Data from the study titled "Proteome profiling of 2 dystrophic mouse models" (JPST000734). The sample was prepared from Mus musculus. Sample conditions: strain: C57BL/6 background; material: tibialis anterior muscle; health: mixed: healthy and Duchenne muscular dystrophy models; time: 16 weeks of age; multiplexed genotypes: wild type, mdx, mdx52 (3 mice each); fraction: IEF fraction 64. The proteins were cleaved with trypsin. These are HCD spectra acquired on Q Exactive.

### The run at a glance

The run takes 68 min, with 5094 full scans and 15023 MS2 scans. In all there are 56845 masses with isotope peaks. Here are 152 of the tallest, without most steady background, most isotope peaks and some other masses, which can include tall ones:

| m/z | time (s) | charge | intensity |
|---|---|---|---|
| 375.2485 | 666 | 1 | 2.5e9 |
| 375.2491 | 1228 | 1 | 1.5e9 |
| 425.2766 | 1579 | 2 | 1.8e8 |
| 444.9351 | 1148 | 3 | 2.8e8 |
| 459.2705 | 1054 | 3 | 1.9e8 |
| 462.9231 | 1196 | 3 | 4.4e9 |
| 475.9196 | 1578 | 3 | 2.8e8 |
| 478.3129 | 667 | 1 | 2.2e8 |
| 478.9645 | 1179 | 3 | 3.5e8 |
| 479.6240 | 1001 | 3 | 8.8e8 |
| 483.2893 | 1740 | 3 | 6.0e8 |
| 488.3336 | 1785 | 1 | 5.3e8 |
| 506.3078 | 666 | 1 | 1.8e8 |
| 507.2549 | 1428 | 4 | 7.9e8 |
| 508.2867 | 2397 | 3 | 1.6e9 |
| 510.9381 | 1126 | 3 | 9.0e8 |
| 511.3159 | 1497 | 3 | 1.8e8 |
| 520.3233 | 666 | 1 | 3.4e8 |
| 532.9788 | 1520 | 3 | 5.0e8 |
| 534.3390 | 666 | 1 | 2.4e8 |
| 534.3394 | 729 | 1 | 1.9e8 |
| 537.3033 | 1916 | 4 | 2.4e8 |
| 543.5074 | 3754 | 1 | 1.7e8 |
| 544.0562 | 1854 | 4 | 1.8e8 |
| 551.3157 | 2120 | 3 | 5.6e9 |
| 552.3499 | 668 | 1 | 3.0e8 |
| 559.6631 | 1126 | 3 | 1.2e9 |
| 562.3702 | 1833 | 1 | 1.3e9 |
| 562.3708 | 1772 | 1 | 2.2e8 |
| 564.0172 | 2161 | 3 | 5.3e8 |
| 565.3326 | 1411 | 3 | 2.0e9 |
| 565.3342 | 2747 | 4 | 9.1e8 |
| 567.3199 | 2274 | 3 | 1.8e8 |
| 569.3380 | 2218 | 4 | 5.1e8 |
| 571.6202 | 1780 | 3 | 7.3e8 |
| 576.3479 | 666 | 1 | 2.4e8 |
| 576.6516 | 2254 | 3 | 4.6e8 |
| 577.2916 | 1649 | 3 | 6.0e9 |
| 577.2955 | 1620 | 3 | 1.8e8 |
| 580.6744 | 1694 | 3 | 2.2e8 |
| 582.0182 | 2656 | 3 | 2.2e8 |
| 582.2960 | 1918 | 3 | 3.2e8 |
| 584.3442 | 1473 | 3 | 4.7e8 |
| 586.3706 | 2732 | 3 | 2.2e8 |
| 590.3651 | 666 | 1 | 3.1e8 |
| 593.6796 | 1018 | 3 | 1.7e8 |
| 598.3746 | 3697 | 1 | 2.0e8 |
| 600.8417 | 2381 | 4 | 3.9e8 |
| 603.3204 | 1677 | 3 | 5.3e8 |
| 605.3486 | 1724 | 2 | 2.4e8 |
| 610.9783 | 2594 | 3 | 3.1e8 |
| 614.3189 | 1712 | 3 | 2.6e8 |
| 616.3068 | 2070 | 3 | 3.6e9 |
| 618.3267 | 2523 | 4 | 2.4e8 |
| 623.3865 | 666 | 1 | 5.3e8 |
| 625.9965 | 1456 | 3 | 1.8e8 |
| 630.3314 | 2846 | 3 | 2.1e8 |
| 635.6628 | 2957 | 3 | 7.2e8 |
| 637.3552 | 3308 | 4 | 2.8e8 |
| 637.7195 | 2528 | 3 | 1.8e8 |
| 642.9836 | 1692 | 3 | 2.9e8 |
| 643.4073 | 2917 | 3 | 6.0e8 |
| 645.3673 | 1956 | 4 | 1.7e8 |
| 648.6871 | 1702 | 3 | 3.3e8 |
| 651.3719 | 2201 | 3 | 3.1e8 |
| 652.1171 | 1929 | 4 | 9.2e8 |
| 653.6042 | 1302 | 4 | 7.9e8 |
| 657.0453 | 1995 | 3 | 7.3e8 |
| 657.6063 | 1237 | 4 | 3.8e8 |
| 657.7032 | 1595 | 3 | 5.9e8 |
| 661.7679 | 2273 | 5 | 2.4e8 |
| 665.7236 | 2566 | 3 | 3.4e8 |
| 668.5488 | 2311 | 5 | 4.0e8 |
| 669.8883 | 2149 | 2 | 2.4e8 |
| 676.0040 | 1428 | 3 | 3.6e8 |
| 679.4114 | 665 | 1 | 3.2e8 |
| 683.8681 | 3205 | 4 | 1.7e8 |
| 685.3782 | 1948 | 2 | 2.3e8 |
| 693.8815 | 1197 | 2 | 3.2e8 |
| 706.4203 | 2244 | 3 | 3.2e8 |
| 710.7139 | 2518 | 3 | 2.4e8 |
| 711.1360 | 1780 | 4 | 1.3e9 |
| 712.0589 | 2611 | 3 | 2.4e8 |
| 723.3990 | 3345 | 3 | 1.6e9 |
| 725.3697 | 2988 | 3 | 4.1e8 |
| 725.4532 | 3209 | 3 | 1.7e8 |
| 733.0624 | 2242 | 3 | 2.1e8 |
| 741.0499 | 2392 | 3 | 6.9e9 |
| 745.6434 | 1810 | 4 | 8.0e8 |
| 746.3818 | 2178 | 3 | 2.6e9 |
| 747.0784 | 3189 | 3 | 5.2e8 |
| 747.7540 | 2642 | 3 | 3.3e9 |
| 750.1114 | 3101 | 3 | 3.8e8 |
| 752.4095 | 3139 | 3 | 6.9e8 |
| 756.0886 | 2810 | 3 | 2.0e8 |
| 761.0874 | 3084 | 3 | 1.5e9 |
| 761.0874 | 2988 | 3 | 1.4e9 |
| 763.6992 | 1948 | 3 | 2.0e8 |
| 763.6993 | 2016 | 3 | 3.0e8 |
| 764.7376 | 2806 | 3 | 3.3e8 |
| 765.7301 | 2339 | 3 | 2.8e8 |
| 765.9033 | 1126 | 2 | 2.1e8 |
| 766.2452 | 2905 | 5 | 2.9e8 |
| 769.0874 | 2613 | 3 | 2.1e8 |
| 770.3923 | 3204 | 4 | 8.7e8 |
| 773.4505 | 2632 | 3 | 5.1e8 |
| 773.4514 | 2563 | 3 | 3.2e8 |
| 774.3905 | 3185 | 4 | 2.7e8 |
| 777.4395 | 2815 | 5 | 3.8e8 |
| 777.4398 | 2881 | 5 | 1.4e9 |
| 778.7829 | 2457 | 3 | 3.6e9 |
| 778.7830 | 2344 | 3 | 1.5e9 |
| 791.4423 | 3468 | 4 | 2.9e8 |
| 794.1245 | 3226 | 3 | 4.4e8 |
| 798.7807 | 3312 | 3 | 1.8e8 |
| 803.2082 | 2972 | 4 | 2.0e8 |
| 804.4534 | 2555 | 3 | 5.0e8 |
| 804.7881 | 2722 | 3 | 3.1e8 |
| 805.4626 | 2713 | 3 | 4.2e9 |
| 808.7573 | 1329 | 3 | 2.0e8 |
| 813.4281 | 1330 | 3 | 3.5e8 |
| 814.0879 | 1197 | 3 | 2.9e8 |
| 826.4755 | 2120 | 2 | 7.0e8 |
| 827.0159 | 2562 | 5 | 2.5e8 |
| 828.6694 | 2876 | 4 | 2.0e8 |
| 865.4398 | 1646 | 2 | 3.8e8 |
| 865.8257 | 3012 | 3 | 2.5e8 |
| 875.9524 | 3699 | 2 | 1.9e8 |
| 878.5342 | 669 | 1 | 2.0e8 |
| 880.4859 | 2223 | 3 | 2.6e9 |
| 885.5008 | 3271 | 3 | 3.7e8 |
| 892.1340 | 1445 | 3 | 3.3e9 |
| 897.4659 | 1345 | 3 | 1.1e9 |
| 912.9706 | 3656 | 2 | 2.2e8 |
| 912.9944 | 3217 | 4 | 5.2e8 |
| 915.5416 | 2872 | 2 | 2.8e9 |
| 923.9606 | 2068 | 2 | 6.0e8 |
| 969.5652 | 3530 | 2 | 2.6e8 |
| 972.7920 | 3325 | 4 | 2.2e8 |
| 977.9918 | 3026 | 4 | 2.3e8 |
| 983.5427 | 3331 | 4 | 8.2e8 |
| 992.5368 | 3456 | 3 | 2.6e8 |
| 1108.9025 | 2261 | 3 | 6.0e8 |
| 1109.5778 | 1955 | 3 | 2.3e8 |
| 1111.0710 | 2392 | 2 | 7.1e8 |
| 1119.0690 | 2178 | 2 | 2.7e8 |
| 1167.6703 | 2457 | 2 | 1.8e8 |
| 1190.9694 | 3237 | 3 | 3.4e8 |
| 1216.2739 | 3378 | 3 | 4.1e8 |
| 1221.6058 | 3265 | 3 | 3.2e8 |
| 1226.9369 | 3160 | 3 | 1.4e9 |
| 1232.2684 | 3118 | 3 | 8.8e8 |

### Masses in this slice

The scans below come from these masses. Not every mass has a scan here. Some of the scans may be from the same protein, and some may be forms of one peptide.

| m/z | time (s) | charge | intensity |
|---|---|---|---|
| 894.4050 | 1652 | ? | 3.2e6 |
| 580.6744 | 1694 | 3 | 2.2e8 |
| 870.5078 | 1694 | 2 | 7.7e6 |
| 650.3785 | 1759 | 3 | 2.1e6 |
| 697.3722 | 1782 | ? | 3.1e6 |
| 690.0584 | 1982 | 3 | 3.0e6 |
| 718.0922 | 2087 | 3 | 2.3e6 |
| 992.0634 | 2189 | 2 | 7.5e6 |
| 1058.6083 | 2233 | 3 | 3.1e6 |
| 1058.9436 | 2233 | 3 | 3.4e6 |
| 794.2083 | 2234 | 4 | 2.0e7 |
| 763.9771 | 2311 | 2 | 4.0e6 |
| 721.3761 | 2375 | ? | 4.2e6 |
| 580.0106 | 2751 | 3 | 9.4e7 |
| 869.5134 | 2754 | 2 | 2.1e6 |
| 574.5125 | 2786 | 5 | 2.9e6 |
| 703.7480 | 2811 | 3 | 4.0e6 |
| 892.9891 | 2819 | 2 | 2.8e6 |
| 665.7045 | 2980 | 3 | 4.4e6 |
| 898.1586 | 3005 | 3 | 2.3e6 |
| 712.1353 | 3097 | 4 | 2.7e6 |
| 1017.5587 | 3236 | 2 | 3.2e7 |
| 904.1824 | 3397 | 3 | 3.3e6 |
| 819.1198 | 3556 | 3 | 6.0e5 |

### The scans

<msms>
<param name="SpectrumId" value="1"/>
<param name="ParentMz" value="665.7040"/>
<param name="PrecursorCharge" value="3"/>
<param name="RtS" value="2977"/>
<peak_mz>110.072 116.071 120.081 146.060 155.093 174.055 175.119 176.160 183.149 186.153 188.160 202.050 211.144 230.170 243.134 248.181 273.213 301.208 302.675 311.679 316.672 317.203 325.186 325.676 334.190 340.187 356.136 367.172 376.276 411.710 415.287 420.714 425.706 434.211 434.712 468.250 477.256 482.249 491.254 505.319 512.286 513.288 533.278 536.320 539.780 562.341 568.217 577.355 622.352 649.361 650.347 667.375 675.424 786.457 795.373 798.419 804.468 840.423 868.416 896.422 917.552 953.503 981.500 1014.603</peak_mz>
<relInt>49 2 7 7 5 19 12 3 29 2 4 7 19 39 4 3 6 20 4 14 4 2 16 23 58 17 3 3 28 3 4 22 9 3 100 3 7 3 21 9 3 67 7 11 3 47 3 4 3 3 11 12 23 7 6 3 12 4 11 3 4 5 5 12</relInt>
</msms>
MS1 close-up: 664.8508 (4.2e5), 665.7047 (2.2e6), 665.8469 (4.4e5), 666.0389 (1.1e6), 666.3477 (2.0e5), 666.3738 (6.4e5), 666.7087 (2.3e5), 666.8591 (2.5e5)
Marked peaks:
| m/z | ion |
|---|---|
| 376.276 | y1 +K(+229.16) |
| 505.319 | y2 +E |
| 562.341 | y3 +G |
| 675.424 | y4 +I |
| 804.468 | y5 +E |
| 917.552 | y6 +L |
| 1014.603 | y7 +P |
| 301.208 | b1 +(+229.16)-A |
| 513.288 | b3 +PD |
| 650.347 | b4 +H |
| 325.676 | b4++ |
| 868.416 | b5 +W(+31.99) |
| 434.712 | b5++ |
| 981.500 | b6 +L |
| 491.254 | b6++ |
| 539.780 | b7++ +P |
| 786.457 | y5-H2O |
| 316.672 | b4-H2O++ |
| 425.706 | b5-H2O++ |
| 482.249 | b6-H2O++ |
| 273.213 | a1 |
| 622.352 | a4 |
| 840.423 | a5 |
| 953.503 | a6 |
| 183.149 | int(LP-CO) |
| 211.144 | int(LP) |
| 243.134 | int(LE) |
| 340.187 | int(PLE) |
| 356.136 | int(HW(+31.99)) |
| 568.217 | int(PDHW(+31.99)) |
| 110.072 | imm. H |
| 230.170 | intact tag |
Matches:
#1 (+229.16)-APDHW(+31.99)LPLEIGEK(+229.16) | probable, 90%
Protein: Lipoyl amidotransferase LIPT1, mitochondrial (Lipt1, Q8VCM4)

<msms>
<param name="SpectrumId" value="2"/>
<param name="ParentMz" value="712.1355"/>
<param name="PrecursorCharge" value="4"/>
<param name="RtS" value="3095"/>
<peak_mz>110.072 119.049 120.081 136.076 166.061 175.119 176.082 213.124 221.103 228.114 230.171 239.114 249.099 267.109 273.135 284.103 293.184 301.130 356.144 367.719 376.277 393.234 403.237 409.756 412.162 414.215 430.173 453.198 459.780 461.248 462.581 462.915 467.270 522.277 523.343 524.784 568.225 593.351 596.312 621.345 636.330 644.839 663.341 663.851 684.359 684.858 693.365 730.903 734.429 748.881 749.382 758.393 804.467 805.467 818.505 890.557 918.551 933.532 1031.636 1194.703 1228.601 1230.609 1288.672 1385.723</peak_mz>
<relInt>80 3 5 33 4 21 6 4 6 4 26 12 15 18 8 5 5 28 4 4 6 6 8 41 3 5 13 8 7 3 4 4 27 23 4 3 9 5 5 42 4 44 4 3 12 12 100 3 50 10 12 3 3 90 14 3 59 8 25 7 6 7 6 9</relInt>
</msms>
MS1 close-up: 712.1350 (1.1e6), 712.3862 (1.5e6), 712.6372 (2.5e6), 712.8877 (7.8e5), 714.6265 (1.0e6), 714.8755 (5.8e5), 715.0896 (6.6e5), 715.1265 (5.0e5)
Marked peaks:
| m/z | ion |
|---|---|
| 175.119 | y1 +R |
| 461.248 | y4 +ASQ |
| 818.505 | y5 +K(+229.16) |
| 409.756 | y5++ |
| 933.532 | y6 +D |
| 467.270 | y6++ |
| 524.784 | y7++ +D |
| 596.312 | y8++ +E(+14.02) |
| 1288.672 | y9 +P |
| 644.839 | y9++ |
| 1385.723 | y10 +P |
| 693.365 | y10++ |
| 462.581 | y10+++ |
| 393.234 | b1 +(+229.16)-Y |
| 522.277 | b2 +E |
| 621.345 | b3 +V |
| 734.429 | b4 +L |
| 805.467 | b5 +A |
| 918.551 | b6 +L |
| 1031.636 | b7 +L |
| 1194.703 | b8 +Y |
| 730.903 | b10++ +HE |
| 636.330 | y9-NH3++ |
| 684.359 | y10-H2O++ |
| 684.858 | y10-NH3++ |
| 748.881 | y11-H2O++ |
| 593.351 | a3 |
| 890.557 | a6 |
| 239.114 | int(HE-CO) |
| 249.099 | int(HE-H2O) |
| 267.109 | int(HE) |
| 273.135 | int(YH-CO) |
| 301.130 | int(YH) |
| 356.144 | int(PE(+14.02)D) |
| 412.162 | int(YHE-H2O) |
| 414.215 | int(LYH) |
| 430.173 | int(YHE) |
| 453.198 | int(PPE(+14.02)D) |
| 568.225 | int(PPE(+14.02)DD) |
| 110.072 | imm. H |
| 136.076 | imm. Y |
| 230.171 | intact tag |
| 462.915 | y10+++ isotope |
| 749.382 | y11-H2O++ isotope |
Matches:
#1 (+229.16)-YEVLALLYHEPPE(+14.02)DDK(+229.16)ASQR | probable, 85%
Protein: Calsequestrin-1 (Casq1, O09165)

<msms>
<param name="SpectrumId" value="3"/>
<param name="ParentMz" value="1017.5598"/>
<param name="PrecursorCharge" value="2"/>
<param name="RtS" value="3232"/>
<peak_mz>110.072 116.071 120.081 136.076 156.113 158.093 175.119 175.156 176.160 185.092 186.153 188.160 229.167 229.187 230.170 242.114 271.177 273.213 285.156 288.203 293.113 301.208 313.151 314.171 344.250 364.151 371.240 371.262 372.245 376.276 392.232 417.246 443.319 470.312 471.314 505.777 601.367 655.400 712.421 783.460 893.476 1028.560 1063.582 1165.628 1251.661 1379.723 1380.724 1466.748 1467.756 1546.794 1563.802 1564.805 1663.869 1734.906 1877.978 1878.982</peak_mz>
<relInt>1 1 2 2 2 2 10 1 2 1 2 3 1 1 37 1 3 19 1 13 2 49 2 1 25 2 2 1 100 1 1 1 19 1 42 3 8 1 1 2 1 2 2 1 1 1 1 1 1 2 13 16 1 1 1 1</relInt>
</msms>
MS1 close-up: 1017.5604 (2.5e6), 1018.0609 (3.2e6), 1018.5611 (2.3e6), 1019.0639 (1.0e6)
Marked peaks:
| m/z | ion |
|---|---|
| 175.119 | y1 +R |
| 288.203 | y2 +L |
| 417.246 | y3 +E |
| 601.367 | y5 +AL |
| 893.476 | y7 +YE |
| 1063.582 | y9 +GI |
| 1251.661 | y11 +ST |
| 1379.723 | y13 +GA |
| 1466.748 | y14 +S |
| 1563.802 | y15 +P |
| 301.208 | b1 +(+229.16)-A |
| 372.245 | b2 +A |
| 471.314 | b3 +V |
| 655.400 | b5 +PS |
| 712.421 | b6 +G |
| 783.460 | b7 +A |
| 1028.560 | b10 +STG |
| 158.093 | y1-NH3 |
| 271.177 | y2-NH3 |
| 273.213 | a1 |
| 344.250 | a2 |
| 443.319 | a3 |
| 185.092 | int(PS) |
| 242.114 | int(PSG) |
| 293.113 | int(YE) |
| 313.151 | int(PSGA) |
| 314.171 | int(EAL) |
| 364.151 | int(YEA) |
| 136.076 | imm. Y |
| 230.170 | intact tag |
| 1380.724 | y13 isotope |
| 1467.756 | y14 isotope |
| 1564.805 | y15 isotope |
Matches:
#1 (+229.16)-AAVPSGASTGIYEALELR | confident, 99%
Protein: Beta-enolase (Eno3, P21550) (or a close relative)

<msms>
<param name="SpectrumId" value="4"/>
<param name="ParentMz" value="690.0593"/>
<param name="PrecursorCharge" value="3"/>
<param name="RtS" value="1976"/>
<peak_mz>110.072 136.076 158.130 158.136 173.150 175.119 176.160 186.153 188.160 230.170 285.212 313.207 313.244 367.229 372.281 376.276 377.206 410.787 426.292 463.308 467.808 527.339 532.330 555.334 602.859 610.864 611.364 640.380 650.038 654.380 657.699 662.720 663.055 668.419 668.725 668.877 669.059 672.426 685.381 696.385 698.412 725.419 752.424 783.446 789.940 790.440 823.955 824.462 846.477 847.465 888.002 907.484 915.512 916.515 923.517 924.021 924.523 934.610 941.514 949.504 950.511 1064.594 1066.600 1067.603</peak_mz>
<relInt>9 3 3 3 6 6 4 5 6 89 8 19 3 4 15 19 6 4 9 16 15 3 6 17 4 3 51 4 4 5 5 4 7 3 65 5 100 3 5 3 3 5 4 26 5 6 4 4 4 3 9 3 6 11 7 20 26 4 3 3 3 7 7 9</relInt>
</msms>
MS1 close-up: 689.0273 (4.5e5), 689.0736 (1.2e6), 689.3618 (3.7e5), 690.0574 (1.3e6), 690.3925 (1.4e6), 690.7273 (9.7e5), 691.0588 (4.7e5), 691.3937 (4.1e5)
Marked peaks:
| m/z | ion |
|---|---|
| 376.276 | y1 +K(+229.16) |
| 463.308 | y2 +S |
| 410.787 | y3++ +K(+229.16) |
| 934.610 | y4 +N |
| 467.808 | y4++ |
| 532.330 | y5++ +E |
| 611.364 | y7++ +GT |
| 668.877 | y8++ +D |
| 725.419 | y9++ +L |
| 789.940 | y10++ +E |
| 846.477 | y11++ +I |
| 377.206 | b1 +(+229.16)-M(+15.99) |
| 426.292 | b2-CH4SO |
| 555.334 | b3-CH4SO |
| 668.419 | b4-CH4SO |
| 783.446 | b5-CH4SO |
| 941.514 | b7-CH4SO |
| 668.725 | parent-CH4SO+++ |
| 230.170 | intact tag |
| 669.059 | parent-CH4SO+++ isotope |
| 790.440 | y10++ isotope |
Matches:
#1 (+229.16)-M(+15.99)IELDGTENK(+229.16)SK(+229.16) | probable, 85%
#2 (+229.16)-M(+15.99)LELDGTENK(+229.16)SK(+229.16) | unlikely, 15%
I/L variants: identical fragment masses.
Protein: Beta-enolase (Eno3, P21550) (or a close relative)

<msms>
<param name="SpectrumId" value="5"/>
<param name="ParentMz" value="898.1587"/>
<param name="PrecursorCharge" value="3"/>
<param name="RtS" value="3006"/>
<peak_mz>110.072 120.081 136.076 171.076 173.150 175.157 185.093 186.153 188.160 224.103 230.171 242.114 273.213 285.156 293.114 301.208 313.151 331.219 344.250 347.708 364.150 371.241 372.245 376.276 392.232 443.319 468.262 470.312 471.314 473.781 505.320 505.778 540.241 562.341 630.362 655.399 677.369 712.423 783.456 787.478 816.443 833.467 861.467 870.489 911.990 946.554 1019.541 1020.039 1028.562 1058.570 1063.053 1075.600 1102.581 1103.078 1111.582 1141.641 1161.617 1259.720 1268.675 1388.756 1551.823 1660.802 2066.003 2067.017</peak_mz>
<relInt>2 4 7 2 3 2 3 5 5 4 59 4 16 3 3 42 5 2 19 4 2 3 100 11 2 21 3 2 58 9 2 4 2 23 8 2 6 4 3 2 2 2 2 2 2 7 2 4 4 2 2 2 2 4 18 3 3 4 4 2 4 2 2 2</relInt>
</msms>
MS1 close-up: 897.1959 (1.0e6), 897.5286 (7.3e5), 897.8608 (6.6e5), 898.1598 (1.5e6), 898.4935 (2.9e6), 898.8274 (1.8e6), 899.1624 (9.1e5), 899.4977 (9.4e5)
Marked peaks: none
Matches: unassigned

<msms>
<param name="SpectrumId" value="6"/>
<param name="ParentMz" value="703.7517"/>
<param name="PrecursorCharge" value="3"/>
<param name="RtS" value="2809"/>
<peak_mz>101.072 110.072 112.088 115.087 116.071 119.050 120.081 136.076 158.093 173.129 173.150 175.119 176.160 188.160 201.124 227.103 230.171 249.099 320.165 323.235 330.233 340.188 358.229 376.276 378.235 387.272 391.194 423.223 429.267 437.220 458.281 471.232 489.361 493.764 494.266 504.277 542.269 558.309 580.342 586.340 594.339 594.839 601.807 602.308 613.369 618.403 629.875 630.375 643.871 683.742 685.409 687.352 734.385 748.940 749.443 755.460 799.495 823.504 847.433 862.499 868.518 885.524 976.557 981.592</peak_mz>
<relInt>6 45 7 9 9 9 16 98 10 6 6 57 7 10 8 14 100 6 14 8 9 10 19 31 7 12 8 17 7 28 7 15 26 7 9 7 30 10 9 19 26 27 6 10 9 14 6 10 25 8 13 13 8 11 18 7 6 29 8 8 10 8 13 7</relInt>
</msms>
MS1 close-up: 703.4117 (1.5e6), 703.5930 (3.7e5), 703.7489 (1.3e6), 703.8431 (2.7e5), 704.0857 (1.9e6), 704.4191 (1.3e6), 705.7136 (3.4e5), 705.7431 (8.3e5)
Marked peaks:
| m/z | ion |
|---|---|
| 175.119 | y1 +R |
| 387.272 | y3 +LV |
| 613.369 | y5 +PE |
| 823.504 | y7 +PL |
| 358.229 | b1 +(+229.16)-Q |
| 429.267 | b2 +A |
| 558.309 | b3 +E |
| 687.352 | b4 +E |
| 594.339 | b6++ +E(+14.02)K(+229.16) |
| 643.871 | b7++ +V |
| 748.940 | b9++ +PL |
| 158.093 | y1-NH3 |
| 330.233 | a1 |
| 340.188 | int(LPE) |
| 101.072 | imm. Q |
| 112.088 | imm. R-NH3 |
| 230.171 | intact tag |
| 594.839 | b6++ isotope |
| 749.443 | b9++ isotope |
Matches:
#1 (+229.16)-QAEEE(+14.02)K(+229.16)VPLPELVR | probable, 85%
Protein: Ubiquitin carboxyl-terminal hydrolase 5 (Usp5, P56399)

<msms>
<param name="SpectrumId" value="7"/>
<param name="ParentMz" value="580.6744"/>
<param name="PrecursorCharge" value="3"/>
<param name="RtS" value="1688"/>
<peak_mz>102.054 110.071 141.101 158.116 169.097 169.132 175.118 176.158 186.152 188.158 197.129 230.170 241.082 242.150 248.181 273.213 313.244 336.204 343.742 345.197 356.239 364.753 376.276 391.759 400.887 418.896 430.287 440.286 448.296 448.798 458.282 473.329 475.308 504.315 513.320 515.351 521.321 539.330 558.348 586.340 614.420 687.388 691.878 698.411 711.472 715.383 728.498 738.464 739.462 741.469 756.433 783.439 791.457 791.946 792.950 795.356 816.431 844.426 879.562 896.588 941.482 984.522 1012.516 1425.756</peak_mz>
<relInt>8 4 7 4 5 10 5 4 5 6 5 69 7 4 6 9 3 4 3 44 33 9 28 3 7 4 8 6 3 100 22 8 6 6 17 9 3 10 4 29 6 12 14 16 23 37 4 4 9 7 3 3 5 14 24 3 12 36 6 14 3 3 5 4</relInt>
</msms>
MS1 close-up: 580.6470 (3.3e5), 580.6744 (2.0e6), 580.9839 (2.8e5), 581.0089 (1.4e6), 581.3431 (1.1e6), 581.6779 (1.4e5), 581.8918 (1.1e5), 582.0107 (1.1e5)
Marked peaks:
| m/z | ion |
|---|---|
| 376.276 | y1 +K(+229.16) |
| 728.498 | y4 +PVR |
| 364.753 | y4++ |
| 896.588 | y6 +PA |
| 448.798 | y6++ |
| 513.320 | y7++ +E |
| 698.411 | y10++ +LQE |
| 345.197 | b1 +(+229.16)-D |
| 458.282 | b2 +L |
| 586.340 | b3 +Q |
| 715.383 | b4 +E |
| 844.426 | b5 +E |
| 941.482 | b6 +P |
| 1012.516 | b7 +A |
| 515.351 | y2-NH3 |
| 614.420 | y3-NH3 |
| 711.472 | y4-NH3 |
| 356.239 | y4-NH3++ |
| 391.759 | y5-NH3++ |
| 879.562 | y6-NH3 |
| 440.286 | y6-NH3++ |
| 504.315 | y7-H2O++ |
| 430.287 | a2 |
| 558.348 | a3 |
| 687.388 | a4 |
| 816.431 | a5 |
| 984.522 | a7 |
| 141.101 | int(PA-CO) |
| 169.097 | int(PA) |
| 169.132 | int(PV-CO) |
| 197.129 | int(PV) |
| 242.150 | int(LQ) |
| 521.321 | int(PAPVR) |
| 102.054 | imm. E |
| 230.170 | intact tag |
Matches:
#1 (+229.16)-DLQEEPAPVRK(+229.16) | confident, 99%
Protein: Leucine-rich PPR motif-containing protein, mitochondrial (Lrpprc, Q6PB66)

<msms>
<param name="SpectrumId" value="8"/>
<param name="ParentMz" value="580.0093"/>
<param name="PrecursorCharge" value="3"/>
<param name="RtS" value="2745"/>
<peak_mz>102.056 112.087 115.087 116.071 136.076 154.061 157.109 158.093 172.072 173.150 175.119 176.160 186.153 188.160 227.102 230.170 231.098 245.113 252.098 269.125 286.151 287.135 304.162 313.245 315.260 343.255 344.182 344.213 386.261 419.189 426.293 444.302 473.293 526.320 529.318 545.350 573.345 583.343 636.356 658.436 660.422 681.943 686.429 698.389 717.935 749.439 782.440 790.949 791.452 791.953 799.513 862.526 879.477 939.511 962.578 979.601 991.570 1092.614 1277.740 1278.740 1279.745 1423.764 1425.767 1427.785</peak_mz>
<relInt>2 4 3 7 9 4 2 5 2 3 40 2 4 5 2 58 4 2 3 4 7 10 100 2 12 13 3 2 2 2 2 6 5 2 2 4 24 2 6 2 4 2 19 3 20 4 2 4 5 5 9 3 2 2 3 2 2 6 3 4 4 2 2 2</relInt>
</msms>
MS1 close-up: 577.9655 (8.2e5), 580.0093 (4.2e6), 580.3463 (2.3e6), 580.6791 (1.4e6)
Marked peaks:
| m/z | ion |
|---|---|
| 175.119 | y1 +R |
| 304.162 | y2 +E |
| 419.189 | y3 +D |
| 939.511 | y5 +YK(+229.16) |
| 583.343 | y7++ +LL |
| 698.389 | y9++ +TE |
| 343.255 | b1 +(+229.16)-I |
| 444.302 | b2 +T |
| 573.345 | b3 +E |
| 686.429 | b4 +L |
| 799.513 | b5 +L |
| 962.578 | b6 +Y |
| 660.422 | b7++ +K(+229.16) |
| 717.935 | b8++ +D |
| 157.109 | y1-H2O |
| 158.093 | y1-NH3 |
| 286.151 | y2-H2O |
| 287.135 | y2-NH3 |
| 426.293 | b2-H2O |
| 315.260 | a1 |
| 545.350 | a3 |
| 658.436 | a4 |
| 231.098 | int(TE) |
| 344.182 | int(TEL) |
| 473.293 | int(K(+229.16)D) |
| 636.356 | int(YK(+229.16)D) |
| 749.439 | int(LYK(+229.16)D) |
| 102.056 | imm. E |
| 112.087 | imm. R-NH3 |
| 136.076 | imm. Y |
| 230.170 | intact tag |
Matches:
#1 (+229.16)-ITELLYK(+229.16)DER | confident, 99%
Protein: Leucine-rich PPR motif-containing protein, mitochondrial (Lrpprc, Q6PB66)

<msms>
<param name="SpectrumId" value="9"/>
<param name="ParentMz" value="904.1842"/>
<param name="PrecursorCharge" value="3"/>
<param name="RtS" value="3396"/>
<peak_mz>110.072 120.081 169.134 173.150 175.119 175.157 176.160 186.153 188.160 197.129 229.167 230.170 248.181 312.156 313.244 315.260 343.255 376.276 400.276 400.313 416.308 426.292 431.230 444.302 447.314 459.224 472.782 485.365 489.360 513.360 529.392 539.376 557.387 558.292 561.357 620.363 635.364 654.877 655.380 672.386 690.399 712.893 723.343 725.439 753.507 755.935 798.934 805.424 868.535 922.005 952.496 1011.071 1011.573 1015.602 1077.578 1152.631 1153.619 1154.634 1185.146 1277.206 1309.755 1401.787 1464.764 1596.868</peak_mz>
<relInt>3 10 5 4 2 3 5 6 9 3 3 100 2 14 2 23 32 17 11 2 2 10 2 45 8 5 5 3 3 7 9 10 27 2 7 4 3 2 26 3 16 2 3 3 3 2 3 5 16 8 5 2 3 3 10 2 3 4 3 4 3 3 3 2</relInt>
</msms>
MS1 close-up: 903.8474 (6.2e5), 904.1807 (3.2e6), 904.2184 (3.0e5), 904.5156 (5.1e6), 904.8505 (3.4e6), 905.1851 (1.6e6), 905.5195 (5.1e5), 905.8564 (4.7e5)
Marked peaks:
| m/z | ion |
|---|---|
| 376.276 | y1 +K(+229.16) |
| 447.314 | y2 +A |
| 561.357 | y3 +N |
| 690.399 | y4 +E |
| 805.424 | y5 +D |
| 952.496 | y6 +F |
| 1309.755 | y7 +K(+229.16) |
| 655.380 | y7++ |
| 712.893 | y8++ +D |
| 1596.868 | y10 +TA |
| 798.934 | y10++ |
| 922.005 | y12++ +FV |
| 1077.578 | y15++ +PVD |
| 343.255 | b1 +(+229.16)-I |
| 444.302 | b2 +T |
| 557.387 | b3 +L |
| 753.507 | b5 +PV |
| 868.535 | b6 +D |
| 1015.602 | b7 +F |
| 1401.787 | b11 |
| 1011.071 | b14++ +K(+229.16)FD |
| 672.386 | y4-H2O |
| 426.292 | b2-H2O |
| 539.376 | b3-H2O |
| 315.260 | a1 |
| 416.308 | a2 |
| 529.392 | a3 |
| 169.134 | int(PV-CO) |
| 197.129 | int(PV) |
| 312.156 | int(PVD) |
| 459.224 | int(PVDF) |
| 558.292 | int(PVDFV) |
| 620.363 | int(DK(+229.16)F) |
| 120.081 | imm. F |
| 230.170 | intact tag |
| 1011.573 | b14++ isotope |
Matches:
#1 (+229.16)-ITLPVDFVTADK(+229.16)FDENAK(+229.16) | confident, 99%
Protein: Phosphoglycerate kinase 1 (Pgk1, P09411)

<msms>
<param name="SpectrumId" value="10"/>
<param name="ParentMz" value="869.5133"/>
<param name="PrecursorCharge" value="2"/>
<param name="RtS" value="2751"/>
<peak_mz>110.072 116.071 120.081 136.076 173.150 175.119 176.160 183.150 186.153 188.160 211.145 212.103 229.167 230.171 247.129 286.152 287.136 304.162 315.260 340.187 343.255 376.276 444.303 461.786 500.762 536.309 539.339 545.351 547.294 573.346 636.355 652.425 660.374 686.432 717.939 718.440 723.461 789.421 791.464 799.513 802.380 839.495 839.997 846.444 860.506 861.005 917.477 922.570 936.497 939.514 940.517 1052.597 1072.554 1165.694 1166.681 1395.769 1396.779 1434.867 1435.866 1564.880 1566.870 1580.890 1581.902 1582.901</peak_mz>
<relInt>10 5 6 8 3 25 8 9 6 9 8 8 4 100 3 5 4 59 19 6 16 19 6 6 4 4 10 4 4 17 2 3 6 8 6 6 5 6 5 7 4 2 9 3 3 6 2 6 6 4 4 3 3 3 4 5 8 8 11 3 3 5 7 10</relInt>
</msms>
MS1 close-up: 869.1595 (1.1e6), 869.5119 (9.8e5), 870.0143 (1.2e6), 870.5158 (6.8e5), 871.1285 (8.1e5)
Same neutral mass as scan 8, in a different charge state and at about the same time. Recurring here: scan 8's b2, b3, b4, b5, b8++, y1, y2 and y5.
Marked peaks:
| m/z | ion |
|---|---|
| 175.119 | y1 +R |
| 304.162 | y2 +E |
| 939.514 | y5 +YK(+229.16)D |
| 1052.597 | y6 +L |
| 1395.769 | y9 +TEL |
| 343.255 | b1 +(+229.16)-I |
| 444.303 | b2 +T |
| 573.346 | b3 +E |
| 686.432 | b4 +L |
| 799.513 | b5 +L |
| 1434.867 | b8 +YK(+229.16)D |
| 717.939 | b8++ |
| 286.152 | y2-H2O |
| 287.136 | y2-NH3 |
| 315.260 | a1 |
| 545.351 | a3 |
| 860.506 | parent-H2O++ |
| 861.005 | parent-NH3++ |
| 636.355 | int(YK(+229.16)D) |
| 136.076 | imm. Y |
| 230.171 | intact tag |
| 718.440 | b8++ isotope |
| 940.517 | y5 isotope |
| 1435.866 | b8 isotope |
Matches:
#1 (+229.16)-ITELLYK(+229.16)DER | confident, 99%
Protein: Leucine-rich PPR motif-containing protein, mitochondrial (Lrpprc, Q6PB66)

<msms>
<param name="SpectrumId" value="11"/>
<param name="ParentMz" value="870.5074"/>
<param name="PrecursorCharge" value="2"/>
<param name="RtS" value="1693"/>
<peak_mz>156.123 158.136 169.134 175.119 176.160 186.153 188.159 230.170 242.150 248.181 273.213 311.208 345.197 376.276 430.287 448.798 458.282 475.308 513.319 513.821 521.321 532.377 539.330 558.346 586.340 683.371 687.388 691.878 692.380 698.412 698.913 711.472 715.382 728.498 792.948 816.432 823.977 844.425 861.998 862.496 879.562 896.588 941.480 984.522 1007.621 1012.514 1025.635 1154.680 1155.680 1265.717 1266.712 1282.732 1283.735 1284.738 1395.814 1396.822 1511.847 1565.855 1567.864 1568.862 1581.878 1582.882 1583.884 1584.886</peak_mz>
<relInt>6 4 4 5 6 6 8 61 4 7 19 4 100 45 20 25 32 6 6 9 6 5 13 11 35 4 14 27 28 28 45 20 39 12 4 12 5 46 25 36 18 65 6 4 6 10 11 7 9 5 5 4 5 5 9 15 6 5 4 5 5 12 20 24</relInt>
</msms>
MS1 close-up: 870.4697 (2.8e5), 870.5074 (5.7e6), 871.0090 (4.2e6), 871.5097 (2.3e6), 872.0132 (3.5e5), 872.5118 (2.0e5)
The same neutral mass as scan 7, in a different charge state and at about the same time. The peaks in common include scan 7's b6, b7, y1, y4, y6, y6++, y7++ and y10++.
Marked peaks:
| m/z | ion |
|---|---|
| 376.276 | y1 +K(+229.16) |
| 532.377 | y2 +R |
| 728.498 | y4 +PV |
| 896.588 | y6 +PA |
| 448.798 | y6++ |
| 1025.635 | y7 +E |
| 513.319 | y7++ |
| 1154.680 | y8 +E |
| 1282.732 | y9 +Q |
| 1395.814 | y10 +L |
| 698.412 | y10++ |
| 345.197 | b1 +(+229.16)-D |
| 458.282 | b2 +L |
| 586.340 | b3 +Q |
| 715.382 | b4 +E |
| 844.425 | b5 +E |
| 941.480 | b6 +P |
| 1012.514 | b7 +A |
| 711.472 | y4-NH3 |
| 879.562 | y6-NH3 |
| 1007.621 | y7-H2O |
| 1265.717 | y9-NH3 |
| 430.287 | a2 |
| 558.346 | a3 |
| 687.388 | a4 |
| 816.432 | a5 |
| 984.522 | a7 |
| 861.998 | parent-NH3++ |
| 242.150 | int(LQ) |
| 521.321 | int(PAPVR) |
| 230.170 | intact tag |
| 698.913 | y10++ isotope |
| 862.496 | parent-NH3++ isotope |
| 1155.680 | y8 isotope |
| 1266.712 | y9-NH3 isotope |
| 1283.735 | y9 isotope |
| 1284.738 | y9 2nd isotope |
| 1396.822 | y10 isotope |
Matches:
#1 (+229.16)-DLQEEPAPVRK(+229.16) | confident, 99%
Protein: Leucine-rich PPR motif-containing protein, mitochondrial (Lrpprc, Q6PB66)

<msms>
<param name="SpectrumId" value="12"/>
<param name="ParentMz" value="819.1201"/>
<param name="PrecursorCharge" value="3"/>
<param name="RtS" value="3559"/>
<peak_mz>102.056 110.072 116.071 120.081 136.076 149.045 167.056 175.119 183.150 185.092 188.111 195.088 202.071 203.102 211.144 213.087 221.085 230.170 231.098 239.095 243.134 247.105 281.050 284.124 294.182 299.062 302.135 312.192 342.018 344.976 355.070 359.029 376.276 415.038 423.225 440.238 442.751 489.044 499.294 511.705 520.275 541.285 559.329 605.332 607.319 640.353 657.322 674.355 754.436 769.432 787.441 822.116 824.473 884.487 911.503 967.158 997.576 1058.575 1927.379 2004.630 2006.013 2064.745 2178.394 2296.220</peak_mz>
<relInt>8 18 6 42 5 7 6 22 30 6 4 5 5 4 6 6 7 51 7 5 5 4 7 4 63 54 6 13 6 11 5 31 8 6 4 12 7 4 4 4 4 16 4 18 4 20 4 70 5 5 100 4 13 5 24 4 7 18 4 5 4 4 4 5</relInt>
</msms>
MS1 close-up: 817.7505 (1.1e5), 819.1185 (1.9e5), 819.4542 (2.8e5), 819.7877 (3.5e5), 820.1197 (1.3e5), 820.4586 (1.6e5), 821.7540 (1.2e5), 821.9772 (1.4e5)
Marked peaks:
| m/z | ion |
|---|---|
| 175.119 | y1 +R |
| 440.238 | y4 +GHA |
| 541.285 | y5 +T |
| 640.353 | y6 +V |
| 824.473 | y8 +AL |
| 911.503 | y9 +S |
| 1058.575 | y10 +F |
| 559.329 | b2 +(+229.16)-TK(+100.02) |
| 674.355 | b3 +D |
| 787.441 | b4 +L |
| 884.487 | b5 +P |
| 442.751 | b5++ |
| 997.576 | b6 +I |
| 499.294 | b6++ |
| 769.432 | b4-H2O |
| 605.332 | b8-H2O++ |
| 183.150 | int(LP-CO) |
| 195.088 | int(GH) |
| 203.102 | int(TE-CO) |
| 211.144 | int(LP) |
| 213.087 | int(TE-H2O) |
| 231.098 | int(TE) |
| 284.124 | int(TEA-H2O) |
| 294.182 | int(PIT-H2O) |
| 302.135 | int(TEA) |
| 312.192 | int(PIT) |
| 102.056 | imm. E |
| 110.072 | imm. H |
| 120.081 | imm. F |
| 230.170 | intact tag |
Matches:
#1 (+229.16)-TK(+100.02)DLPITEAVFSALVTGHAR | probable, 90%
Protein: Leucine-rich PPR motif-containing protein, mitochondrial (Lrpprc, Q6PB66)

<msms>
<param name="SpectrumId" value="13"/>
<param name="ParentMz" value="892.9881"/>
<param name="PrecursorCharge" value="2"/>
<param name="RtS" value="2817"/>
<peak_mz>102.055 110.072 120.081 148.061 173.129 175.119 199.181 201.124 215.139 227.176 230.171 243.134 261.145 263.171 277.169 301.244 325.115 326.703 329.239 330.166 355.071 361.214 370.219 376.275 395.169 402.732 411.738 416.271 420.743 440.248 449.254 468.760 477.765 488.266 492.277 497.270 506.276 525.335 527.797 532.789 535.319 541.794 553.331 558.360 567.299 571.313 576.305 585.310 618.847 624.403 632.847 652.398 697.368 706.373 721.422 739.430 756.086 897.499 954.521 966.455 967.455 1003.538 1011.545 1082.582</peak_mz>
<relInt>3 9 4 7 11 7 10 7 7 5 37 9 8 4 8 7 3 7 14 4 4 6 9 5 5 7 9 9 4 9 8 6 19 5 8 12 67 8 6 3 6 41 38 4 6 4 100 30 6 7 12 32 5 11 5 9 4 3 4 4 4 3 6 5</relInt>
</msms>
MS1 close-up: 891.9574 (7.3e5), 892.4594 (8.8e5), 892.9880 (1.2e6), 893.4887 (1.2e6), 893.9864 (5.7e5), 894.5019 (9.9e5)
Marked peaks:
| m/z | ion |
|---|---|
| 148.061 | y1 +E |
| 261.145 | y2 +L |
| 329.239 | b1 +(+229.16)-V |
| 416.271 | b2 +S |
| 553.331 | b3 +H |
| 652.398 | b4 +V |
| 739.430 | b5 +S |
| 897.499 | b7 +TG |
| 954.521 | b8 +G |
| 477.765 | b8++ |
| 1011.545 | b9 +G |
| 506.276 | b9++ |
| 1082.582 | b10 +A |
| 541.794 | b10++ |
| 585.310 | b11++ +S |
| 706.373 | b13++ +LE |
| 243.134 | y2-H2O |
| 535.319 | b3-H2O |
| 721.422 | b5-H2O |
| 468.760 | b8-H2O++ |
| 497.270 | b9-H2O++ |
| 532.789 | b10-H2O++ |
| 576.305 | b11-H2O++ |
| 632.847 | b12-H2O++ |
| 697.368 | b13-H2O++ |
| 301.244 | a1 |
| 525.335 | a3 |
| 624.403 | a4 |
| 173.129 | int(SL-CO) |
| 199.181 | int(LL-CO) |
| 201.124 | int(SL) |
| 227.176 | int(LL) |
| 330.166 | int(SLE) |
| 102.055 | imm. E |
| 110.072 | imm. H |
| 230.171 | intact tag |
Matches:
#1 (+229.16)-VSHVSTGGGASLELLE | confident, 99%
Protein: Phosphoglycerate kinase 1 (Pgk1, P09411) (or a close relative)

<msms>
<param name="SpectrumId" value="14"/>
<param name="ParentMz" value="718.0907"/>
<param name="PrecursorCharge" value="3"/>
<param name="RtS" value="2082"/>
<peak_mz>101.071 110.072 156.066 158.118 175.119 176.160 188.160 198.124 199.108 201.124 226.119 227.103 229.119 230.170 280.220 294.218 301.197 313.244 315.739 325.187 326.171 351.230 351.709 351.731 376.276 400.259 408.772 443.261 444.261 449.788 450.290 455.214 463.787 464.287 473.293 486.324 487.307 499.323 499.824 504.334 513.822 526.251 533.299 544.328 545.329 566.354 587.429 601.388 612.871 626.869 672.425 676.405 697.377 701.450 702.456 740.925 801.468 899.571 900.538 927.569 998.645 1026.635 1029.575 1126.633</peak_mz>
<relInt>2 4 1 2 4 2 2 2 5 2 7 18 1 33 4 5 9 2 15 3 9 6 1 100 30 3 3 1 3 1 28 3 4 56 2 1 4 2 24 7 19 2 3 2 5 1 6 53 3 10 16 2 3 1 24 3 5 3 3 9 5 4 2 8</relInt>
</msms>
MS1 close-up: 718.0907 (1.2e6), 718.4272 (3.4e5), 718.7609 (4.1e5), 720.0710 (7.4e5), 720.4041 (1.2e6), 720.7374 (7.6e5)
Marked peaks:
| m/z | ion |
|---|---|
| 376.276 | y1 +K(+229.16) |
| 504.334 | y2 +Q |
| 601.388 | y3 +P |
| 301.197 | y3++ |
| 672.425 | y4 +A |
| 801.468 | y5 +E |
| 900.538 | y6 +V |
| 1029.575 | y7 +E |
| 1126.633 | y8 +P |
| 587.429 | b1 +(+229.16)-K(+229.16) |
| 294.218 | b1++ |
| 702.456 | b2 +D |
| 351.731 | b2++ |
| 400.259 | b3++ +P |
| 927.569 | b4 +Q |
| 464.287 | b4++ |
| 1026.635 | b5 +V |
| 513.822 | b5++ |
| 626.869 | b7++ +PE |
| 676.405 | b8++ +V |
| 740.925 | b9++ +E |
| 486.324 | y2-H2O |
| 487.307 | y2-NH3 |
| 899.571 | a4 |
| 998.645 | a5 |
| 198.124 | int(PQ-CO) |
| 199.108 | int(PE-CO) |
| 201.124 | int(EV-CO) |
| 226.119 | int(PQ) |
| 227.103 | int(PE) |
| 229.119 | int(EV) |
| 325.187 | int(PQV) |
| 326.171 | int(VPE) |
| 455.214 | int(PEVE) |
| 526.251 | int(PEVEA) |
| 101.071 | imm. Q |
| 230.170 | intact tag |
Matches:
#1 (+229.16)-K(+229.16)DPQVPEVEAPQK(+229.16) | confident, 99%
Protein: Microtubule-associated protein (Map4, A0A0G2JFH2)

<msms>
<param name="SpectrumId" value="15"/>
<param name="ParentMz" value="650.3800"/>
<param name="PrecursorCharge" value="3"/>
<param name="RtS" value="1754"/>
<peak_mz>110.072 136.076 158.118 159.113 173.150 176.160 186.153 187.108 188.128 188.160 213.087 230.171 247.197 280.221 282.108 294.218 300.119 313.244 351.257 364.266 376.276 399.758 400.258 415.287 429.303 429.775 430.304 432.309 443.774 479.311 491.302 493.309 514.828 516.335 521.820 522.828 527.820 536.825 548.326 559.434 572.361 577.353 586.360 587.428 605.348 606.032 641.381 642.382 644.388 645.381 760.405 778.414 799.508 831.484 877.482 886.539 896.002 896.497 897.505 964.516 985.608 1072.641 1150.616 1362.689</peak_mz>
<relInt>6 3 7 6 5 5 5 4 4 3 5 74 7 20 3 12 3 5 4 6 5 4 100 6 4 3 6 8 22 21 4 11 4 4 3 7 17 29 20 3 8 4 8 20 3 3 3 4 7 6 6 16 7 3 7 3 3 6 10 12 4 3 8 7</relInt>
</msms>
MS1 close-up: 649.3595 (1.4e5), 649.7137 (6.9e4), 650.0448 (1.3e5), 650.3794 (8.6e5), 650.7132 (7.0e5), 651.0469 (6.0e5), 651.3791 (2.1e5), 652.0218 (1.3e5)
Marked peaks:
| m/z | ion |
|---|---|
| 491.302 | y2 +K(+229.16)D |
| 548.326 | y3 +G |
| 778.414 | y5 +ET |
| 877.482 | y6 +V |
| 964.516 | y7 +S |
| 1150.616 | y9 +SV |
| 1362.689 | y11 +PD |
| 587.428 | b1 +(+229.16)-K(+229.16) |
| 294.218 | b1++ |
| 799.508 | b3 +PD |
| 400.258 | b3++ |
| 886.539 | b4 +S |
| 443.774 | b4++ |
| 985.608 | b5 +V |
| 493.309 | b5++ |
| 1072.641 | b6 +S |
| 536.825 | b6++ |
| 586.360 | b7++ +V |
| 760.405 | y5-H2O |
| 527.820 | b6-H2O++ |
| 577.353 | b7-H2O++ |
| 559.434 | a1 |
| 159.113 | int(SV-CO) |
| 187.108 | int(SV) |
| 213.087 | int(PD) |
| 282.108 | int(PDS-H2O) |
| 300.119 | int(PDS) |
| 415.287 | int(GK(+229.16)) |
| 516.335 | int(TGK(+229.16)) |
| 645.381 | int(ETGK(+229.16)) |
| 230.171 | intact tag |
Matches:
#1 (+229.16)-K(+229.16)PDSVSVETGK(+229.16)D | confident, 99%
Protein: Myosin-binding protein C, fast-type (Mybpc2, Q5XKE0)

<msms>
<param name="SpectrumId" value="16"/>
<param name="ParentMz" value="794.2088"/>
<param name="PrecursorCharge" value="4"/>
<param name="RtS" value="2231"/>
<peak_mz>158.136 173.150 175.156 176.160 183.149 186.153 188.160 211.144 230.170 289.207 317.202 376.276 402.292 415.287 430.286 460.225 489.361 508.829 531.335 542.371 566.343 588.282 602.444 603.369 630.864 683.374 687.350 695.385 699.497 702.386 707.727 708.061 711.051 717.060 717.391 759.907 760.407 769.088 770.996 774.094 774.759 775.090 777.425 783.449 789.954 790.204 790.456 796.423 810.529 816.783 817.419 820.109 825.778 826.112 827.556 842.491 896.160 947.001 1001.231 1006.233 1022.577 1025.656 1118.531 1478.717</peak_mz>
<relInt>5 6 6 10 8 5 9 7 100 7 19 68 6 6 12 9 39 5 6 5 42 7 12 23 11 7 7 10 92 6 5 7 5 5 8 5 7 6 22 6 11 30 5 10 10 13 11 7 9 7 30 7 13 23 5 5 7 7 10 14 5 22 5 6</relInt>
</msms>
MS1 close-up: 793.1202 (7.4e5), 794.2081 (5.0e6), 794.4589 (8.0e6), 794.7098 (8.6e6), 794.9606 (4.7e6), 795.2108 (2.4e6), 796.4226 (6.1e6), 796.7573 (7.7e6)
Marked peaks:
| m/z | ion |
|---|---|
| 376.276 | y1 +K(+229.16) |
| 489.361 | y2 +L |
| 602.444 | y3 +L |
| 699.497 | y4 +P |
| 827.556 | y5 +Q |
| 1025.656 | y7 +PT |
| 770.996 | y10++ +GK(+229.16)T |
| 317.202 | b1 +(+229.16)-S |
| 430.286 | b2 +I |
| 531.335 | b3 +T |
| 508.829 | b5++ +QK(+229.16) |
| 566.343 | b6++ +D |
| 630.864 | b7++ +E |
| 695.385 | b8++ +E |
| 759.907 | b9++ +E |
| 817.419 | b10++ +D |
| 683.374 | b12+++ +GK(+229.16) |
| 717.060 | b13+++ +T |
| 825.778 | b16+++ +PTQ |
| 810.529 | y5-NH3 |
| 289.207 | a1 |
| 402.292 | a2 |
| 789.954 | parent-NH3++++ |
| 183.149 | int(PL-CO) |
| 211.144 | int(PL) |
| 415.287 | int(GK(+229.16)) |
| 230.170 | intact tag |
| 717.391 | b13+++ isotope |
| 760.407 | b9++ isotope |
| 790.204 | parent-NH3++++ isotope |
| 790.456 | parent-NH3++++ 2nd isotope |
| 826.112 | b16+++ isotope |
Matches:
#1 (+229.16)-SITQK(+229.16)DEEEDGK(+229.16)TPTQPLLK(+229.16) | confident, 99%
Protein: Solute carrier family 12 member 2 (Slc12a2, P55012)

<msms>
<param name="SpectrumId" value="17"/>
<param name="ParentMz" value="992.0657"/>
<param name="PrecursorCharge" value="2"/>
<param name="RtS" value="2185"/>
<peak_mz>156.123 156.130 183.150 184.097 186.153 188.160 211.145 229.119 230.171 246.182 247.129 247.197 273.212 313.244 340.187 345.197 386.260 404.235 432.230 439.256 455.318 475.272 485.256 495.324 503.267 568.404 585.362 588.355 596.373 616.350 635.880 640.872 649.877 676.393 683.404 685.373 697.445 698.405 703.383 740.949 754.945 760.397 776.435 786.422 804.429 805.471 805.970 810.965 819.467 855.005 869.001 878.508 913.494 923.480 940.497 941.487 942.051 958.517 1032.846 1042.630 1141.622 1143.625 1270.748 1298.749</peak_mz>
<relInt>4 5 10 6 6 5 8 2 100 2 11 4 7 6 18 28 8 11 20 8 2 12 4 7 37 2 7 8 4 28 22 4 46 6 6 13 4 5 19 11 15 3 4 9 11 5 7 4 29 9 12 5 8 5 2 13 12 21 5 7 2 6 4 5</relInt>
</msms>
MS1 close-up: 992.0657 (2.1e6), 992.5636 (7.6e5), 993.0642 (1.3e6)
Marked peaks:
| m/z | ion |
|---|---|
| 1042.630 | y6 |
| 640.872 | y8++ +TH |
| 345.197 | b1 +(+229.16)-D |
| 432.230 | b2 +S |
| 503.267 | b3 +A |
| 616.350 | b4 +L |
| 703.383 | b5 +S |
| 804.429 | b6 +T |
| 941.487 | b7 +H |
| 810.965 | y12-H2O++ |
| 485.256 | b3-H2O |
| 685.373 | b5-H2O |
| 786.422 | b6-H2O |
| 923.480 | b7-H2O |
| 404.235 | a2 |
| 475.272 | a3 |
| 588.355 | a4 |
| 776.435 | a6 |
| 913.494 | a7 |
| 340.187 | int(PIE) |
| 439.256 | int(K(+100.02)PI) |
| 230.171 | intact tag |
Matches:
#1 (+229.16)-DSALSTHK(+100.02)PIEVK(+229.16) | likely, 80%
Protein: Isoform 2 of LIM domain-binding protein 3 (Ldb3, Q9JKS4-2) (or a close relative), if the peptide is right

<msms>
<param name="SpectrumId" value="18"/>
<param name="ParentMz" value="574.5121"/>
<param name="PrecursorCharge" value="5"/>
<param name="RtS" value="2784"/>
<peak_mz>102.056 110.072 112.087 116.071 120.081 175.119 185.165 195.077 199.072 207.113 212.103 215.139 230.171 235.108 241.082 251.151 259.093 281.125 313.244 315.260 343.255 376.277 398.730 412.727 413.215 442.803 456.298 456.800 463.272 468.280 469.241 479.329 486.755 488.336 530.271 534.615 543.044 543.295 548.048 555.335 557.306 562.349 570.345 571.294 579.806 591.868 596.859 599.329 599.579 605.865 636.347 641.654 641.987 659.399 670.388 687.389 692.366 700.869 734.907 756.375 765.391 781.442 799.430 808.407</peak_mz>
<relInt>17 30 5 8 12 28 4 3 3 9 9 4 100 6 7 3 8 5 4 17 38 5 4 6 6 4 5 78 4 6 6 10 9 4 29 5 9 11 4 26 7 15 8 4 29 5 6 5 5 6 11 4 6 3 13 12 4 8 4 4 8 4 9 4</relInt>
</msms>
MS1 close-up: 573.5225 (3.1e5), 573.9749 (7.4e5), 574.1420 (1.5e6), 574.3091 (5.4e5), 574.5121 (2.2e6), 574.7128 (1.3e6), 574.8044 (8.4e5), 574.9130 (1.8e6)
Marked peaks:
| m/z | ion |
|---|---|
| 175.119 | y1 +R |
| 468.280 | y3 +HR |
| 486.755 | y7++ |
| 530.271 | y8++ +S |
| 579.806 | y9++ +V |
| 636.347 | y10++ +I |
| 700.869 | y11++ +E |
| 765.391 | y12++ +E |
| 343.255 | b1 +(+229.16)-I |
| 555.335 | b3 +PD |
| 456.800 | b4++ +K(+229.16) |
| 562.349 | b6++ +PN |
| 605.865 | b7++ +S |
| 670.388 | b8++ +E |
| 734.907 | b9++ +E |
| 799.430 | b10++ +E |
| 808.407 | y6-NH3 |
| 571.294 | y9-NH3++ |
| 596.859 | b7-H2O++ |
| 315.260 | a1 |
| 207.113 | int(SF-CO) |
| 212.103 | int(PN) |
| 235.108 | int(SF) |
| 241.082 | int(EE-H2O) |
| 259.093 | int(EE) |
| 570.345 | int(PDK(+229.16)) |
| 781.442 | int(PDK(+229.16)PN) |
| 102.056 | imm. E |
| 110.072 | imm. H |
| 112.087 | imm. R-NH3 |
| 120.081 | imm. F |
| 230.171 | intact tag |
Matches:
#1 (+229.16)-IPDK(+229.16)PNSEEEIVSFVEEHRR | confident, 99%
Protein: Calsequestrin-1 (Casq1, O09165)

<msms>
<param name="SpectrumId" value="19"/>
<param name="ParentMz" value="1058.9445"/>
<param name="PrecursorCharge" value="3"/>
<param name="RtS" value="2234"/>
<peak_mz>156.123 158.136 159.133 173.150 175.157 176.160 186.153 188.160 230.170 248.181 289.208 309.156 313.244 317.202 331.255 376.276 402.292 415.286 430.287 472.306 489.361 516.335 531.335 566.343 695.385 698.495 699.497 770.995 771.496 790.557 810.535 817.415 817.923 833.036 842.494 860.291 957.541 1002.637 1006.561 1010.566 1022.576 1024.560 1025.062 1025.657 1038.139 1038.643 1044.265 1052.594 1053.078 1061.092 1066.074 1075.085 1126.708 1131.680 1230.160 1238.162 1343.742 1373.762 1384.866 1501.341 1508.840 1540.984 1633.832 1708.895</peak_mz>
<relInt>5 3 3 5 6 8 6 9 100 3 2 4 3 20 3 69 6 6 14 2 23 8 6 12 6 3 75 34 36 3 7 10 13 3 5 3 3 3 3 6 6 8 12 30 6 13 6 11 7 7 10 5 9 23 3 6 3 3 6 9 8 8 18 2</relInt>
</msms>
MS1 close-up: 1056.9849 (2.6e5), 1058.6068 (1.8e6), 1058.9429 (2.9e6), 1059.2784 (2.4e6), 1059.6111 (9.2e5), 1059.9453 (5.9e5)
Marked peaks:
| m/z | ion |
|---|---|
| 376.276 | y1 +K(+229.16) |
| 489.361 | y2 +L |
| 699.497 | y4 +PL |
| 1025.657 | y7 +PTQ |
| 1126.708 | y8 +T |
| 1540.984 | y10 +GK(+229.16) |
| 770.995 | y10++ |
| 317.202 | b1 +(+229.16)-S |
| 430.287 | b2 +I |
| 531.335 | b3 +T |
| 1131.680 | b6 +QK(+229.16)D |
| 566.343 | b6++ |
| 695.385 | b8++ +EE |
| 1633.832 | b10 +ED |
| 817.415 | b10++ |
| 1024.560 | b12++ +GK(+229.16) |
| 1075.085 | b13++ +T |
| 1238.162 | b16++ +PTQ |
| 810.535 | y5-NH3 |
| 1066.074 | b13-H2O++ |
| 289.208 | a1 |
| 402.292 | a2 |
| 415.286 | int(GK(+229.16)) |
| 516.335 | int(GK(+229.16)T) |
| 230.170 | intact tag |
| 771.496 | y10++ isotope |
| 817.923 | b10++ isotope |
| 1025.062 | b12++ isotope |
Matches:
#1 (+229.16)-SITQK(+229.16)DEEEDGK(+229.16)TPTQPLLK(+229.16) isolated at M+1 | confident, 99%
Protein: Solute carrier family 12 member 2 (Slc12a2, P55012)

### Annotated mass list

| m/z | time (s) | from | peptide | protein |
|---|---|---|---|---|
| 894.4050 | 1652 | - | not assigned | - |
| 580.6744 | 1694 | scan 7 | (+229.16)-DLQEEPAPVRK(+229.16) | Lrpprc |
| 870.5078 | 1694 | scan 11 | (+229.16)-DLQEEPAPVRK(+229.16) | Lrpprc |
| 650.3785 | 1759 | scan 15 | (+229.16)-K(+229.16)PDSVSVETGK(+229.16)D | Mybpc2 |
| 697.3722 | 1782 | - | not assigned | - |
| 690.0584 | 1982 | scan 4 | (+229.16)-M(+15.99)IELDGTENK(+229.16)SK(+229.16) | Eno3 (or a close relative) |
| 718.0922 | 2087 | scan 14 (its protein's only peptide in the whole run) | (+229.16)-K(+229.16)DPQVPEVEAPQK(+229.16) | Map4 (rests on one peptide) |
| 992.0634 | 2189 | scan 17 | (+229.16)-DSALSTHK(+100.02)PIEVK(+229.16) (uncertain) | Ldb3 (or a close relative), if the peptide is right |
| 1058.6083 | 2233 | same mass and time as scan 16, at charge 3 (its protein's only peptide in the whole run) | (+229.16)-SITQK(+229.16)DEEEDGK(+229.16)TPTQPLLK(+229.16) | Slc12a2 (rests on one peptide) |
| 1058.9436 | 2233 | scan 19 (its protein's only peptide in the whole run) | (+229.16)-SITQK(+229.16)DEEEDGK(+229.16)TPTQPLLK(+229.16) isolated at M+1 | Slc12a2 (rests on one peptide) |
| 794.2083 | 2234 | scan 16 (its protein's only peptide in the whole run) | (+229.16)-SITQK(+229.16)DEEEDGK(+229.16)TPTQPLLK(+229.16) | Slc12a2 (rests on one peptide) |
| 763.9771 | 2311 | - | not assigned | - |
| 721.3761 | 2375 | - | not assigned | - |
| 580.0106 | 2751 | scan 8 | (+229.16)-ITELLYK(+229.16)DER | Lrpprc |
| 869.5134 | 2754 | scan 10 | (+229.16)-ITELLYK(+229.16)DER | Lrpprc |
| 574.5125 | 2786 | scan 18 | (+229.16)-IPDK(+229.16)PNSEEEIVSFVEEHRR | Casq1 |
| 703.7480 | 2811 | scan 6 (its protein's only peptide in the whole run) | (+229.16)-QAEEE(+14.02)K(+229.16)VPLPELVR | Usp5 (rests on one peptide) |
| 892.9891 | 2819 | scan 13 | (+229.16)-VSHVSTGGGASLELLE | Pgk1 (or a close relative) |
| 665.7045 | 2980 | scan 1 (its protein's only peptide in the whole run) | (+229.16)-APDHW(+31.99)LPLEIGEK(+229.16) | Lipt1 (rests on one peptide) |
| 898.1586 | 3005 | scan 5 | not assigned | - |
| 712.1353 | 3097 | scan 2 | (+229.16)-YEVLALLYHEPPE(+14.02)DDK(+229.16)ASQR | Casq1 |
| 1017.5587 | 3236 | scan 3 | (+229.16)-AAVPSGASTGIYEALELR | Eno3 (or a close relative) |
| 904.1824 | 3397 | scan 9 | (+229.16)-ITLPVDFVTADK(+229.16)FDENAK(+229.16) | Pgk1 |
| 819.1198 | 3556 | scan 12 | (+229.16)-TK(+100.02)DLPITEAVFSALVTGHAR | Lrpprc |

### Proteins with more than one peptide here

- Scans 2 and 18: 2 peptides of Calsequestrin-1 (Casq1, O09165). These scans cover residues 64-83 and 242-261 of its 405 residues.
- Scans 3 and 4: 2 peptides of Beta-enolase (Eno3, P21550). These scans cover residues 33-50 and 94-105 of its 434 residues. Each could also come from a close relative.
- Scans 7, 8, 10, 11 and 12: 3 peptides of Leucine-rich PPR motif-containing protein, mitochondrial (Lrpprc, Q6PB66). These scans cover residues 67-77, 224-243 and 559-568 of its 1392 residues.
- Scans 9 and 13: 2 peptides of Phosphoglycerate kinase 1 (Pgk1, P09411). These scans cover residues 280-297 and 389-404 of its 417 residues. 1 of the peptides could also come from a close relative.